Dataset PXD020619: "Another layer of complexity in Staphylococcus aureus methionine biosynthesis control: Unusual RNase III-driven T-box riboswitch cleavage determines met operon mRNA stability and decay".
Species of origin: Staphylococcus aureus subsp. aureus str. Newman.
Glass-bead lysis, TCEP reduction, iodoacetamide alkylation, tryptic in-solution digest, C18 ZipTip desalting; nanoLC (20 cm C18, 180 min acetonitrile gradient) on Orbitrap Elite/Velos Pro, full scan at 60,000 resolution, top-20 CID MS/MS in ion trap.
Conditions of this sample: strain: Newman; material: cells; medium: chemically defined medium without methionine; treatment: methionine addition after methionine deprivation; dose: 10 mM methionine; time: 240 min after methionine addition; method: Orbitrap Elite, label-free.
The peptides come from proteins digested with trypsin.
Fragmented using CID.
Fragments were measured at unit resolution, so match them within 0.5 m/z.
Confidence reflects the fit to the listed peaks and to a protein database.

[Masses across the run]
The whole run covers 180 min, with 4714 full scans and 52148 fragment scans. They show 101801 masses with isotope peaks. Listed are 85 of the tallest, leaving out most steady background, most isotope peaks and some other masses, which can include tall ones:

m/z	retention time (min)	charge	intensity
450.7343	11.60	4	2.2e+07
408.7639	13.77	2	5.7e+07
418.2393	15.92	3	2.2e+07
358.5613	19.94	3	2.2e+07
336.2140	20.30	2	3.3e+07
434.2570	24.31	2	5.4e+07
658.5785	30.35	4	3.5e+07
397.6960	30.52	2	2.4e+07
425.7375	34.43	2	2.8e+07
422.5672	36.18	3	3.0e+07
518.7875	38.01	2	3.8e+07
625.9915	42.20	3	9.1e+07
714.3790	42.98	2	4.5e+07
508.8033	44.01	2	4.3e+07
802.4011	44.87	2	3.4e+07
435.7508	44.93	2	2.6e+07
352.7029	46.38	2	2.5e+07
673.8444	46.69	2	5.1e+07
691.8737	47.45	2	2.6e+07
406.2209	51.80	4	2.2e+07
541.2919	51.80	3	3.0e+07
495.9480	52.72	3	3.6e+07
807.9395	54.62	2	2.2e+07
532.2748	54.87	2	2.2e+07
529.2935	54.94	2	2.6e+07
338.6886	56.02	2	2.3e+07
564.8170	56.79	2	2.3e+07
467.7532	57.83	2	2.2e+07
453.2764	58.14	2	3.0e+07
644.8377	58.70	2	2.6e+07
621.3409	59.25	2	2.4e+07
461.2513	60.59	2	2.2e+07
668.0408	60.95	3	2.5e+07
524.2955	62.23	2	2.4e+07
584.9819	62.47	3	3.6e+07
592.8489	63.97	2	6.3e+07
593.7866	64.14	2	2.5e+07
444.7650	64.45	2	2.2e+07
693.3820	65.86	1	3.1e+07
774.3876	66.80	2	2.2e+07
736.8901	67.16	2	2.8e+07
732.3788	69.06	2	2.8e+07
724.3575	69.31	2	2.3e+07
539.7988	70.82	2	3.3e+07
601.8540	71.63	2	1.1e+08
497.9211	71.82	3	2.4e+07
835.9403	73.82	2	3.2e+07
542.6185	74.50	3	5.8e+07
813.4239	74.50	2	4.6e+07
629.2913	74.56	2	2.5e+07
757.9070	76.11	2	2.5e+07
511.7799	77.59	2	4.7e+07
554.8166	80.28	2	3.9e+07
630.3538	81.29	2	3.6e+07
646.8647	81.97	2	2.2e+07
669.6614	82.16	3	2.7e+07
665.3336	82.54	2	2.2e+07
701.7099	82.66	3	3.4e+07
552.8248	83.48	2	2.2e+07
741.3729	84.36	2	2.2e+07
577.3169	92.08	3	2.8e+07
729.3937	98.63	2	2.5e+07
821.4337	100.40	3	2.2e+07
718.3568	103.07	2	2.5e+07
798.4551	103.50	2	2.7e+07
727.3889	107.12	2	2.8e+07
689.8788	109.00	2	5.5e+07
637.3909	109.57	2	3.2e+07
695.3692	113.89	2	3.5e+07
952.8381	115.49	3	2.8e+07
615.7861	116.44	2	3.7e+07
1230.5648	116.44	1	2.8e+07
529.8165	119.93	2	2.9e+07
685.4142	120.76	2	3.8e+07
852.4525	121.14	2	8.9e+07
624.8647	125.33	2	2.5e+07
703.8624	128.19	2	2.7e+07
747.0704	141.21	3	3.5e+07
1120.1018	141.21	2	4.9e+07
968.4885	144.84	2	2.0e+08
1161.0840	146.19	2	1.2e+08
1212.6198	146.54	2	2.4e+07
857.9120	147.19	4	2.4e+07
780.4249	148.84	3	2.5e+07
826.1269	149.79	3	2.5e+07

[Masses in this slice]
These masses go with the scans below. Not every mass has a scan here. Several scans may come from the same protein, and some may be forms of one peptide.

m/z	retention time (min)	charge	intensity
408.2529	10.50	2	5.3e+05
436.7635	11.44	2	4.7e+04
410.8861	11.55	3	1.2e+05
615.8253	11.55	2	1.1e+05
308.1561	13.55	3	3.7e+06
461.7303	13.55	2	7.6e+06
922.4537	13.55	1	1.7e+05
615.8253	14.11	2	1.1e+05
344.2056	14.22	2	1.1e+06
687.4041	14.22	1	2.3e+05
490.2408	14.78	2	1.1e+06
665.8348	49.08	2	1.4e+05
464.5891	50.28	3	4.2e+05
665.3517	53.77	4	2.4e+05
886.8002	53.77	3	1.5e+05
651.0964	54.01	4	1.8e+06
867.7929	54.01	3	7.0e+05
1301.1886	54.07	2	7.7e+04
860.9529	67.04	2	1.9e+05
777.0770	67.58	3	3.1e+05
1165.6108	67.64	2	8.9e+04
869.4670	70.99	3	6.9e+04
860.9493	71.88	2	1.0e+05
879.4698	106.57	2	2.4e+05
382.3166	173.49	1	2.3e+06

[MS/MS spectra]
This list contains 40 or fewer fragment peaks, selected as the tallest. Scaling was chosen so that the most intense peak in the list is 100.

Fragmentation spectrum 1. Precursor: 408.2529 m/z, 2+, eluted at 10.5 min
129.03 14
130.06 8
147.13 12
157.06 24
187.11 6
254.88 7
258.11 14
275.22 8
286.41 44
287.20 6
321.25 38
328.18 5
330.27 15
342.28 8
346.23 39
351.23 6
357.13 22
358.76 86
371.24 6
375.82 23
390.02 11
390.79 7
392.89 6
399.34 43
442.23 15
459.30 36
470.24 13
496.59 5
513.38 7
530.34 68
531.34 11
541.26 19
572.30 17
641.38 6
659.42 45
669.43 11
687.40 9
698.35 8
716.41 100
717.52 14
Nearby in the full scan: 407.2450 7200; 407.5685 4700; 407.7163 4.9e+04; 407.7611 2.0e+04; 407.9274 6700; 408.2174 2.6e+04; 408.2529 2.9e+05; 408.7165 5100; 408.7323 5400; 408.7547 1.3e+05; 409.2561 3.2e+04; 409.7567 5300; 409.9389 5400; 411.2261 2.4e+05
Top hit: VGEAIAKK
Match confidence: very high
Protein: Large ribosomal subunit protein uL18 (rplR, A6QJ76)
Peak annotations:
ion	m/z
a2 or y1-H2O	129.03
y1	147.13
b2	157.06
a3 or y2-NH3	258.11
y2	275.22
y3-H2O	328.18
y6²⁺	330.27
y3	346.23
b4	357.13
y7²⁺	358.76
precursor-H2O²⁺	399.34
y4-NH3 or a5	442.23
y4	459.30
b5	470.24
y5	530.34
y5 13C	531.34
b6	541.26
y6	659.42
b7	669.43
y7-H2O	698.35
y7	716.41
y7 13C	717.52

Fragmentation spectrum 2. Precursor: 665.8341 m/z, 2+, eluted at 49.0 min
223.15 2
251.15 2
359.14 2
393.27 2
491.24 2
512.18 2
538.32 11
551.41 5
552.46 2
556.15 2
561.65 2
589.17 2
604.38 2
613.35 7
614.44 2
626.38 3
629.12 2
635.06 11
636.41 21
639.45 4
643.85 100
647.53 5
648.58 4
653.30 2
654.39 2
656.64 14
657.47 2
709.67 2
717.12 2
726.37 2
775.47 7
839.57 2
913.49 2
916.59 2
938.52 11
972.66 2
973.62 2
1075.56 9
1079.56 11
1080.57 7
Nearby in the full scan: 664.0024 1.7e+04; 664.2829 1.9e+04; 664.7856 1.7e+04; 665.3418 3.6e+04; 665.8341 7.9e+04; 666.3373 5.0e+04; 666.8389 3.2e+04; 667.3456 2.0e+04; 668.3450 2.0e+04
Top hit: HIYAQIIDDNK with an M+1 precursor
Match confidence: very low
Protein: Large ribosomal subunit protein uL18 (rplR, A6QJ76), if the peptide is right
Peak annotations:
ion	m/z
a2	223.15
b2	251.15
y4	491.24
b5	613.35
b5 13C	614.44
precursor-H2O²⁺	656.64
b6	726.37
y8	916.59
y9	1079.56
y9 13C	1080.57

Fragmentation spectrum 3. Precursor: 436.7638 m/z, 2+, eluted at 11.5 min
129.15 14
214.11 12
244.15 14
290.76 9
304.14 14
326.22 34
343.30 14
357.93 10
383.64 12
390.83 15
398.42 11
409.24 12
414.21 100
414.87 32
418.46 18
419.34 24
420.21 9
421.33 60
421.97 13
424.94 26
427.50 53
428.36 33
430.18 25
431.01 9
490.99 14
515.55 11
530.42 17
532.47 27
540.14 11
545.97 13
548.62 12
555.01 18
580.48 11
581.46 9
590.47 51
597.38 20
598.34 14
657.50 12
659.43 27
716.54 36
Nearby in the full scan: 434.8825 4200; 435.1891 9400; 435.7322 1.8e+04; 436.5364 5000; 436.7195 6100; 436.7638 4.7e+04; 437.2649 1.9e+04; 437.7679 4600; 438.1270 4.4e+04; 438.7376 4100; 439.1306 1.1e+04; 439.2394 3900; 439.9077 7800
Compared with scan 1, the neutral mass is about 57.02 Da heavier. Recurring here: scan 1's y5, y6 and y7. Shifted by that mass: scan 1's b2 to 214.11, b4 to 414.21.
Top hit: (+57.02)-VGEAIAKK
Match confidence: high
Protein: Large ribosomal subunit protein uL18 (rplR, A6QJ76)
Peak annotations:
ion	m/z
a1 or y1-H2O	129.15
b2	214.11
b3	343.30
b4	414.21
precursor-H2O²⁺	427.50
y5	530.42
y6	659.43
y7	716.54

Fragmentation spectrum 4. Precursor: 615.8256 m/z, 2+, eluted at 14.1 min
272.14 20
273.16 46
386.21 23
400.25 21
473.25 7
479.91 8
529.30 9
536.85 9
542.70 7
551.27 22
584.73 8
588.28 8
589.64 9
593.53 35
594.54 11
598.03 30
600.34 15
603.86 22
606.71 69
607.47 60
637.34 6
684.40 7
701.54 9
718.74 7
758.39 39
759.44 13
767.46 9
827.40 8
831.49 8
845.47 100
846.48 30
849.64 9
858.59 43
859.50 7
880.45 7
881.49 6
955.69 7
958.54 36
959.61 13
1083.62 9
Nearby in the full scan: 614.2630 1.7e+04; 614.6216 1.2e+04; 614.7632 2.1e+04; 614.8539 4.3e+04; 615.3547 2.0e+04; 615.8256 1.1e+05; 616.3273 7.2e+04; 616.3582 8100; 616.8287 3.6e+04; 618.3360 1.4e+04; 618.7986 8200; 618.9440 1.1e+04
Top hit: (+57.02)-TNLSGTAEKPR
Match confidence: moderate
Protein: Large ribosomal subunit protein uL18 (rplR, A6QJ76), if the peptide is right
Peak annotations:
ion	m/z
y2	272.14
b2	273.16
b3	386.21
y3	400.25
b4	473.25
y9²⁺	479.91
y4	529.30
y10²⁺	536.85
y5	600.34
precursor-H2O²⁺	606.71
y6	701.54
y7	758.39
y7 13C	759.44
y8-H2O	827.40
b8	831.49
y8	845.47
y8 13C	846.48
y9	958.54
y9 13C	959.61

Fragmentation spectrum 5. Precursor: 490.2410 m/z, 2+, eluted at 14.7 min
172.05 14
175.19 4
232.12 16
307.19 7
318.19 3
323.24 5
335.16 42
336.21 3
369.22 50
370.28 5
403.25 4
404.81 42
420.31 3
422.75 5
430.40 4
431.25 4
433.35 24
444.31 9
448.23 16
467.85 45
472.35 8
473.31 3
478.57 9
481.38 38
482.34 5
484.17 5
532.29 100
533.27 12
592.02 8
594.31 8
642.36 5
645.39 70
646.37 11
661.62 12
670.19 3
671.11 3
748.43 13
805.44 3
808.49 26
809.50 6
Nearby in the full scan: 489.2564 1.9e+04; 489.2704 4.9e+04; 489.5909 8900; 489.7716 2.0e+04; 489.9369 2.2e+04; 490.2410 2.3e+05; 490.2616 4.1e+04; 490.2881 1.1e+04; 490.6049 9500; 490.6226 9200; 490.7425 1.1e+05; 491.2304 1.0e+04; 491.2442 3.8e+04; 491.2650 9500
Top hit: (+57.02)-GGYLYHGR
Match confidence: moderate
Protein: Large ribosomal subunit protein uL18 (rplR, A6QJ76), if the peptide is right
Peak annotations:
ion	m/z
b2	172.05
y1	175.19
y2	232.12
a3	307.19
y5²⁺	323.24
b3	335.16
y3	369.22
y3 13C	370.28
b7²⁺	403.25
y6²⁺	404.81
a4	420.31
y7²⁺	433.35
b4	448.23
precursor-H2O²⁺	481.38
y4	532.29
y4 13C	533.27
b5-NH3	594.31
y5	645.39
y5 13C	646.37
b6	748.43
b7	805.44
y6	808.49
y6 13C	809.50

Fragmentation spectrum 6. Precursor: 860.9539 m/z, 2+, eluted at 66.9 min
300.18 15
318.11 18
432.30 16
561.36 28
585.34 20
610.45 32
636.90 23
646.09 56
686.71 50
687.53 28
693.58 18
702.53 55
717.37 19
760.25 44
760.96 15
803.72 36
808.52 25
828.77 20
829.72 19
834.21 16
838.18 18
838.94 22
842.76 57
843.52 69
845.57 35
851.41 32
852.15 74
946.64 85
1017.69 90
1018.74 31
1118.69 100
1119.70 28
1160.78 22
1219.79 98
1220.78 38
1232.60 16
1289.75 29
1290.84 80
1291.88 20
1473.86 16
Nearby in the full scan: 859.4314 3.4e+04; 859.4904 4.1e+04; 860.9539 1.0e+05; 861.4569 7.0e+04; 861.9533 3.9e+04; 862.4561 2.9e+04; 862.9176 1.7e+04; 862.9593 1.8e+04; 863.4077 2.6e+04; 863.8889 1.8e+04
Top hit: DSDIATTATK(+57.02)VELATK
Match confidence: low
Other candidates: DSDIATTATKVE(+57.02)LATK (very low)
Protein: Large ribosomal subunit protein uL18 (rplR, A6QJ76), if the peptide is right
Peak annotations (best match):
ion	m/z
b3-H2O	300.18
b3	318.11
y4	432.30
y5	561.36
b6-H2O	585.34
y11²⁺	610.45
y12²⁺	646.09
y13²⁺	702.53
y14²⁺	760.25
y15²⁺	803.72
y7	845.57
precursor-H2O²⁺	852.15
y8	946.64
y9	1017.69
y9 13C	1018.74
y10	1118.69
y10 13C	1119.70
b11	1160.78
y11	1219.79
y11 13C	1220.78
b12	1289.75
y12	1290.84
y12 13C	1291.88
b14	1473.86

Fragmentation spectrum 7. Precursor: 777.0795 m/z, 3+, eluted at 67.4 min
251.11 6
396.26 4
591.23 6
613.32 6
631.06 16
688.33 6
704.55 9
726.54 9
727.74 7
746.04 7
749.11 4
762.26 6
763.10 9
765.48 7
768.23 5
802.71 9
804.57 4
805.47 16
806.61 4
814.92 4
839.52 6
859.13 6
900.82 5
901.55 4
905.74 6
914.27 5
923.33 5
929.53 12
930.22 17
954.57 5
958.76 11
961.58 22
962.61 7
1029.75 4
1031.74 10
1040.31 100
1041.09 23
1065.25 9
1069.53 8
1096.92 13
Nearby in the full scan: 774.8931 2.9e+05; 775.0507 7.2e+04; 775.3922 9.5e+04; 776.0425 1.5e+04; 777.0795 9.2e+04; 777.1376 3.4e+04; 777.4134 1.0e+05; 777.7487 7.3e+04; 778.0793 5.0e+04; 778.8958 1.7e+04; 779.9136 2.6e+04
Top hit: HIYAQIIDDNK(+57.02)GVTLAQASSK
Match confidence: moderate
Protein: Large ribosomal subunit protein uL18 (rplR, A6QJ76), if the peptide is right
Peak annotations:
ion	m/z
b2	251.11
b3-H2O	396.26
y6	591.23
b5	613.32
y12²⁺	631.06
y7 or b12-H2O²⁺	704.55
b6	726.54
y14²⁺	746.04
b13²⁺	763.10
y15²⁺	802.71
b14-H2O²⁺	804.57
y8	805.47
y8 13C	806.61
b7	839.52
y16²⁺	859.13
b16²⁺	905.74
b8	954.57
y18²⁺	958.76
y10	961.58
y10 13C	962.61
y19²⁺	1040.31
b9	1069.53
y20²⁺	1096.92

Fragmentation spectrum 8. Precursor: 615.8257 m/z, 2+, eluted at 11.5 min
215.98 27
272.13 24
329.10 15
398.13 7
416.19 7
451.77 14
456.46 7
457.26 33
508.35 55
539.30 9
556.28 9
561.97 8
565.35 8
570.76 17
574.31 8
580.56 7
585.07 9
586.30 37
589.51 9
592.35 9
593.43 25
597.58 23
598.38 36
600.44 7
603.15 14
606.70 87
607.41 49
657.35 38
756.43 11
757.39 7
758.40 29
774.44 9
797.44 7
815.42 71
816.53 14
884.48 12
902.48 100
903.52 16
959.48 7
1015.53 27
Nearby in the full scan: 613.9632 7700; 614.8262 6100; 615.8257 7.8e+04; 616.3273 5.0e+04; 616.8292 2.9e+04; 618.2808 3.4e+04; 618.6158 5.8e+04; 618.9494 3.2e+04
Top hit: TNLSGTAEK(+57.02)PR
Match confidence: high
Protein: Large ribosomal subunit protein uL18 (rplR, A6QJ76)
Peak annotations:
ion	m/z
b2	215.98
y2	272.13
b3	329.10
b4-H2O	398.13
b4	416.19
y8²⁺	451.77
y3	457.26
y9²⁺	508.35
b6-H2O	556.28
y10²⁺	565.35
b6	574.31
y4	586.30
precursor-H2O²⁺	606.70
y5	657.35
b8-H2O	756.43
y6	758.40
b8	774.44
y7-H2O	797.44
y7	815.42
y7 13C	816.53
y8-H2O	884.48
y8	902.48
y8 13C	903.52
b9	959.48
y9	1015.53

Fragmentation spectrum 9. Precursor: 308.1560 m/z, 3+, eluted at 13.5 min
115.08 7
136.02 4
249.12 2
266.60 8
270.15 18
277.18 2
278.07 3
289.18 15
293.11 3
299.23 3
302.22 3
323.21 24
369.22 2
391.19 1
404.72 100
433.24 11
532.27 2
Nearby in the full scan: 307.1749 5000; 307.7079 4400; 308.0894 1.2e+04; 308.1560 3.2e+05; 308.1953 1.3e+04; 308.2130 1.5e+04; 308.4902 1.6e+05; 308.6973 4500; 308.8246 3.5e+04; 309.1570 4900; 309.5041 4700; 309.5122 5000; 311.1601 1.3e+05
Top hit: GGYLYHGR
Match confidence: very high
Protein: Large ribosomal subunit protein uL18 (rplR, A6QJ76)
Peak annotations:
ion	m/z
b2	115.08
imm. Y	136.02
y4²⁺	266.60
y6³⁺	270.15
b3	278.07
y7³⁺	289.18
precursor-H2O³⁺	302.22
y5²⁺	323.21
y3	369.22
b4	391.19
y6²⁺	404.72
y7²⁺	433.24
y4	532.27

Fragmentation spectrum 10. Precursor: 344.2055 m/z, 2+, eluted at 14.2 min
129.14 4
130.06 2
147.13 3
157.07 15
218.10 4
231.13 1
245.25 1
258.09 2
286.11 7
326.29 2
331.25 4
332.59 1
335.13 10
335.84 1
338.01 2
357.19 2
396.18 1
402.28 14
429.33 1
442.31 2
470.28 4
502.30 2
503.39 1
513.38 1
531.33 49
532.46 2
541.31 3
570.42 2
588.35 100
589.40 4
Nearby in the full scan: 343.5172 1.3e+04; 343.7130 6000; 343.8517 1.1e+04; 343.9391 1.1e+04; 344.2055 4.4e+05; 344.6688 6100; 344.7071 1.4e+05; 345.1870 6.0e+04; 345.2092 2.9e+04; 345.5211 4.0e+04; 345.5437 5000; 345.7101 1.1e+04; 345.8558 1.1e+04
Relative to scan 1, this peptide measures about 128.09 Da lighter. Recurring here: scan 1's b2, b4, b5, b6 and y1. Moved by the same mass: that scan's y3 to 218.10 (y2 here), y4 to 331.25 (y3 here), y5 to 402.28 (y4 here), y6 to 531.33 (y5 here), y7 to 588.35 (y6 here).
Top hit: VGEAIAK
Match confidence: very high
Protein: Large ribosomal subunit protein uL18 (rplR, A6QJ76)
Peak annotations:
ion	m/z
y1	147.13
b2	157.07
y2	218.10
b3	286.11
y3	331.25
precursor-H2O²⁺	335.13
b4	357.19
y4	402.28
a5	442.31
b5	470.28
y5	531.33
y5 13C	532.46
b6	541.31
y6	588.35
y6 13C	589.40

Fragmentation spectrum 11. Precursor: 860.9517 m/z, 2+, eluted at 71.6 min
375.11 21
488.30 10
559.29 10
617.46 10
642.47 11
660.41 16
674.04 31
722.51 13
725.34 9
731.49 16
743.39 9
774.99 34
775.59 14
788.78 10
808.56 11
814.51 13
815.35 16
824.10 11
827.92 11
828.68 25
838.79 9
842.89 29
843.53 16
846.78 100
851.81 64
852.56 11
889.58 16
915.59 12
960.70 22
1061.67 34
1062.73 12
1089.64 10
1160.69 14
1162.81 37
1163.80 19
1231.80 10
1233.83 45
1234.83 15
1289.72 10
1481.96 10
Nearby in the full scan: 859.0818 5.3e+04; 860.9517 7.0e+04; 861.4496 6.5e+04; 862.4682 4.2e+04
Top hit: (+57.02)-DSDIATTATKVELATK
Match confidence: moderate
Other candidates: D(+57.02)SDIATTATKVELATK (very low)
Protein: Large ribosomal subunit protein uL18 (rplR, A6QJ76)
Peak annotations (best match):
ion	m/z
b3	375.11
b4	488.30
b5	559.29
y12²⁺	617.46
y6-H2O or b6-H2O	642.47
b6 or y6	660.41
y13²⁺	674.04
y14-H2O²⁺	722.51
y14²⁺	731.49
b7-H2O	743.39
y15²⁺	774.99
b8-H2O	814.51
precursor-H2O²⁺	851.81
y8	889.58
b9-H2O	915.59
y9	960.70
y10	1061.67
y10 13C	1062.73
b11	1160.69
y11	1162.81
y11 13C	1163.80
y12	1233.83
y12 13C	1234.83
b12	1289.72

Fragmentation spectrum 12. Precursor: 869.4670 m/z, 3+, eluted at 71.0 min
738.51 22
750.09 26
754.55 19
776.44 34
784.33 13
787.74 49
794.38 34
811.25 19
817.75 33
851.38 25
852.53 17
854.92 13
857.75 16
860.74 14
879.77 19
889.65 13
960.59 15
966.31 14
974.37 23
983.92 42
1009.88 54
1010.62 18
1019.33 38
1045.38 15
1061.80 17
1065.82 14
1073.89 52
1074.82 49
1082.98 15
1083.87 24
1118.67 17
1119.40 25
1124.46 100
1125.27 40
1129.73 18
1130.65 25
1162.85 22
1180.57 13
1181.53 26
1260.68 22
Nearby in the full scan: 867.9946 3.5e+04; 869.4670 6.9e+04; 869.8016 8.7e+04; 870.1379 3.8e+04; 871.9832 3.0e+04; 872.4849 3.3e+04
Top hit: GVTLAQASSKDSDIATTATKVELATK
Match confidence: high
Protein: Large ribosomal subunit protein uL18 (rplR, A6QJ76)
Peak annotations:
ion	m/z
y24³⁺	817.75
y8	889.65
y9	960.59
b20²⁺ or y19-H2O²⁺	974.37
y19²⁺	983.92
y20²⁺	1019.33
y10	1061.80
y21²⁺	1082.98
y22²⁺	1118.67
y11	1162.85
b24²⁺	1180.57
b13	1260.68

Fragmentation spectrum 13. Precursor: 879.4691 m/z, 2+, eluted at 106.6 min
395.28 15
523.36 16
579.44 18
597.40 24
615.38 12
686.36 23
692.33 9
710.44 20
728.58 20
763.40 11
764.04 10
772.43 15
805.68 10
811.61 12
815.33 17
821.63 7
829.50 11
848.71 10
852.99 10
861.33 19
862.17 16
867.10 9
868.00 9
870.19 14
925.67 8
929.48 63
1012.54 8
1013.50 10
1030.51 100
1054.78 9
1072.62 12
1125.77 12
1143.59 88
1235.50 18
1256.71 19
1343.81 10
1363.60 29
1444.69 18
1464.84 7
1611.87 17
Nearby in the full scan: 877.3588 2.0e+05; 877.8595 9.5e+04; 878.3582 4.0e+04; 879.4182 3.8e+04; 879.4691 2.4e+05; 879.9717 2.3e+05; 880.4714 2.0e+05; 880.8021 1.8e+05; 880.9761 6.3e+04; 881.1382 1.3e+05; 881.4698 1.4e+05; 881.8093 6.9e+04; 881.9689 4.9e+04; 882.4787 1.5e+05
Top hit: TIVTSLITNEYQTFK
Match confidence: very high
Protein: UPF0754 membrane protein NWMN_1738 (NWMN_1738, A6QI28) (or a close relative)
Peak annotations:
ion	m/z
y3	395.28
y4	523.36
b6-H2O	597.40
b6	615.38
y5	686.36
b7-H2O	710.44
b7	728.58
y13-H2O²⁺	763.40
y13²⁺	772.43
b8-H2O	811.61
y6	815.33
b8	829.50
y7	929.48
y8-H2O	1012.54
y8-NH3	1013.50
y8	1030.51
b10	1072.62
y9	1143.59
y10	1256.71
y11	1343.81
b12	1363.60
y12	1444.69
b13	1464.84
b14	1611.87

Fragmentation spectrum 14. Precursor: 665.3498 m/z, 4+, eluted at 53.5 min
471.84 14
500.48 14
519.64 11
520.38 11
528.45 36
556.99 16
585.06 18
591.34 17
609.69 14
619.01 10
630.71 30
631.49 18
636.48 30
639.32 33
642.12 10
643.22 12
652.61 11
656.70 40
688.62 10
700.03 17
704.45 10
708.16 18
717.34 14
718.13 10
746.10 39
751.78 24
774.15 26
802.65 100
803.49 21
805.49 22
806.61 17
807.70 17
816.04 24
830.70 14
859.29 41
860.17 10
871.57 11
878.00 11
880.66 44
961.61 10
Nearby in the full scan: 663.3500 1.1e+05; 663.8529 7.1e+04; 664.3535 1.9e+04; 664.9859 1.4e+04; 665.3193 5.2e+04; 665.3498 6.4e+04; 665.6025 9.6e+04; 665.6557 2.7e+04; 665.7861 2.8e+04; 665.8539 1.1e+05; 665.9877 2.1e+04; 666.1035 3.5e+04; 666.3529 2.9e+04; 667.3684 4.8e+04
Top hit: SNKHIYAQIIDDNK(+57.02)GVTLAQASSK
Match confidence: low
Protein: Large ribosomal subunit protein uL18 (rplR, A6QJ76), if the peptide is right
Peak annotations:
ion	m/z
b8²⁺	471.84
y5	520.38
b9²⁺	528.45
b10²⁺	585.06
y6	591.34
y12²⁺	630.71
y18³⁺	639.32
y13²⁺	688.62
b12²⁺	700.03
y7	704.45
y14²⁺	746.10
y15²⁺	802.65
y8	805.49
y16²⁺	859.29
b15²⁺	878.00
y10	961.61

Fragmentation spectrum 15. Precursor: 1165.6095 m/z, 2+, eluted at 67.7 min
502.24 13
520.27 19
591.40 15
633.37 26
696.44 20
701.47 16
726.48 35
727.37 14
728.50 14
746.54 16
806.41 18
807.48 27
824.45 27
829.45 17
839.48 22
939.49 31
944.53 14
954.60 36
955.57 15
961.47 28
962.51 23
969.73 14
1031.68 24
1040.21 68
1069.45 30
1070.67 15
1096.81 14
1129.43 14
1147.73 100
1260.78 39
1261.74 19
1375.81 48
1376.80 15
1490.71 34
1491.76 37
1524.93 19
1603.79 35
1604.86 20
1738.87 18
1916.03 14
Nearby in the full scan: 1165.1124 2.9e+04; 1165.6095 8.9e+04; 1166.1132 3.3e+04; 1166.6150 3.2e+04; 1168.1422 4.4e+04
Top hit: HIYAQIIDDNK(+58.01)GVTLAQASSK
Match confidence: moderate
Protein: Large ribosomal subunit protein uL18 (rplR, A6QJ76), if the peptide is right
Peak annotations:
ion	m/z
y5-H2O	502.24
y5	520.27
y6	591.40
b6	726.48
b6 13C	727.37
y14²⁺	746.54
b7	839.48
y10-NH3	944.53
b8	954.60
b8 13C	955.57
y10	961.47
y19-H2O²⁺	1031.68
b9	1069.45
y11	1147.73
y12	1261.74
y14	1491.76
y15	1604.86

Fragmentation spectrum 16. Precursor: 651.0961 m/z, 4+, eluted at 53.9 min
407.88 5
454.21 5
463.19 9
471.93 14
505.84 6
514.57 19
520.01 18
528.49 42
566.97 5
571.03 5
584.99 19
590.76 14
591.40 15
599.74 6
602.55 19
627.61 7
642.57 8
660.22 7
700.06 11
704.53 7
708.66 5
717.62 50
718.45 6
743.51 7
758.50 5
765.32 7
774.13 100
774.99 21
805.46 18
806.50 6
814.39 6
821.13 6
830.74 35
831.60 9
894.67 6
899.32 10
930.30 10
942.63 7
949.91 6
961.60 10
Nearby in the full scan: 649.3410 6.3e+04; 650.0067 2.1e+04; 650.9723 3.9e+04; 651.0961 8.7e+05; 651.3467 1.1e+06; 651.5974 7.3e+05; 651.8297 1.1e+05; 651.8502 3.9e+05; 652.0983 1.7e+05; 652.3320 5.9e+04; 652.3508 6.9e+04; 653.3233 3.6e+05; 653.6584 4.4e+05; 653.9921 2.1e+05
Top hit: SNKHIYAQIIDDNKGVTLAQASSK
Match confidence: very high
Protein: Large ribosomal subunit protein uL18 (rplR, A6QJ76)
Peak annotations:
ion	m/z
b7²⁺	407.88
b8²⁺	471.93
b9²⁺	528.49
b10²⁺	584.99
y6	591.40
y12²⁺	602.55
b11²⁺	642.57
y13²⁺	660.22
b12²⁺	700.06
y7	704.53
y14²⁺	717.62
b6	743.51
y15²⁺	774.13
y8	805.46
y8 13C	806.50
b7	814.39
b14²⁺	821.13
y16²⁺	830.74
y17²⁺	894.67
b16²⁺	899.32
y18²⁺	930.30
b8	942.63
y10	961.60

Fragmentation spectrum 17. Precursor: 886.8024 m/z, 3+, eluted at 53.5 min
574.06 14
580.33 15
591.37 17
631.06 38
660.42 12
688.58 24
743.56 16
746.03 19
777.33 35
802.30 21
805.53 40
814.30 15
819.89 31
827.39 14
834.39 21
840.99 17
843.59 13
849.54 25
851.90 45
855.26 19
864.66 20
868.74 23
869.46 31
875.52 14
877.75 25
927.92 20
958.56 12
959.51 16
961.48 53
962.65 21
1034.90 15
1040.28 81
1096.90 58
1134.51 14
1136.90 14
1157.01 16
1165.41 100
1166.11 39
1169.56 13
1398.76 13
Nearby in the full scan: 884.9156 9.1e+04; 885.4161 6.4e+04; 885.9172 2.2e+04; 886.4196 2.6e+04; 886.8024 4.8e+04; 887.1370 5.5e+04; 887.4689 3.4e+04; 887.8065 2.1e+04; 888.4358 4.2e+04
Relative to scan 16, the neutral mass is about 57.03 Da heavier. The peaks in common include that scan's b6, y6, y8 and y10. Moved by the same mass, divided by the ion's charge: scan 16's b14²⁺ to 849.54, b16²⁺ to 927.92, y12²⁺ to 631.06, y13²⁺ to 688.58, y14²⁺ to 746.03.
Top hit: SNKHIYAQIIDDNK(+57.02)GVTLAQASSK
Match confidence: low
Other candidates: SNKHIYAQIIDD(+57.02)NKGVTLAQASSK (very low)
Protein: Large ribosomal subunit protein uL18 (rplR, A6QJ76), if the peptide is right
Peak annotations (best match):
ion	m/z
y11²⁺	574.06
b5	580.33
y6	591.37
y12²⁺	631.06
y13²⁺	688.58
b6	743.56
y14²⁺	746.03
y21³⁺	777.33
y15²⁺	802.30
y8	805.53
y22³⁺	819.89
b14²⁺	849.54
b16²⁺	927.92
y18²⁺	958.56
y10	961.48
y10 13C	962.65
b18²⁺	1034.90
y19²⁺	1040.28
y20²⁺	1096.90
b20²⁺	1134.51
y21²⁺	1165.41
b21²⁺	1169.56
b12	1398.76

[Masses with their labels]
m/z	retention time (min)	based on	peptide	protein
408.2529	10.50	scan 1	VGEAIAKK	rplR
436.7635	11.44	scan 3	(+57.02)-VGEAIAKK	rplR
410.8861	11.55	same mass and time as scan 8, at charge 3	TNLSGTAEK(+57.02)PR	rplR
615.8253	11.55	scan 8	TNLSGTAEK(+57.02)PR	rplR
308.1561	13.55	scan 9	GGYLYHGR	rplR
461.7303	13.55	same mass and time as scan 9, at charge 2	GGYLYHGR	rplR
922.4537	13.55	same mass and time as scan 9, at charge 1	GGYLYHGR	rplR
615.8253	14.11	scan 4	(+57.02)-TNLSGTAEKPR (uncertain)	rplR, if the peptide is right
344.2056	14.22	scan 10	VGEAIAK	rplR
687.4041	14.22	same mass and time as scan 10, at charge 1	VGEAIAK	rplR
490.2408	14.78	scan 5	(+57.02)-GGYLYHGR (uncertain)	rplR, if the peptide is right
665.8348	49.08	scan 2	HIYAQIIDDNK with an M+1 precursor (only a guess)	rplR, if the peptide is right
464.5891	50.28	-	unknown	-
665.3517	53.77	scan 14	SNKHIYAQIIDDNK(+57.02)GVTLAQASSK (uncertain)	rplR, if the peptide is right
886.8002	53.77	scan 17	SNKHIYAQIIDDNK(+57.02)GVTLAQASSK (uncertain)	rplR, if the peptide is right
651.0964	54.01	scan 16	SNKHIYAQIIDDNKGVTLAQASSK	rplR
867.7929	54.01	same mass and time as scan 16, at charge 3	SNKHIYAQIIDDNKGVTLAQASSK	rplR
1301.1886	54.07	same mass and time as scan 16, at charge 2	SNKHIYAQIIDDNKGVTLAQASSK	rplR
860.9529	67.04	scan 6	DSDIATTATK(+57.02)VELATK (uncertain)	rplR, if the peptide is right
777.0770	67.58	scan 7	HIYAQIIDDNK(+57.02)GVTLAQASSK (uncertain)	rplR, if the peptide is right
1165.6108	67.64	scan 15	HIYAQIIDDNK(+58.01)GVTLAQASSK (uncertain)	rplR, if the peptide is right
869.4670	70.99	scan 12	GVTLAQASSKDSDIATTATKVELATK	rplR
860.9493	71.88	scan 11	(+57.02)-DSDIATTATKVELATK (site uncertain)	rplR
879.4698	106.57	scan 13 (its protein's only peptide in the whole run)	TIVTSLITNEYQTFK	NWMN_1738 (or a close relative) (rests on one peptide)
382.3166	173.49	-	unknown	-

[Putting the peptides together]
- Scans 1, 3, 8, 9, 10, 11, 12 and 16: 7 peptides of Large ribosomal subunit protein uL18 (rplR, A6QJ76). These scans cover residues 20-30, 36-83 and 97-104 of its 119 residues. Scans 2, 4, 5, 6, 7, 14, 15 and 17 may belong here too.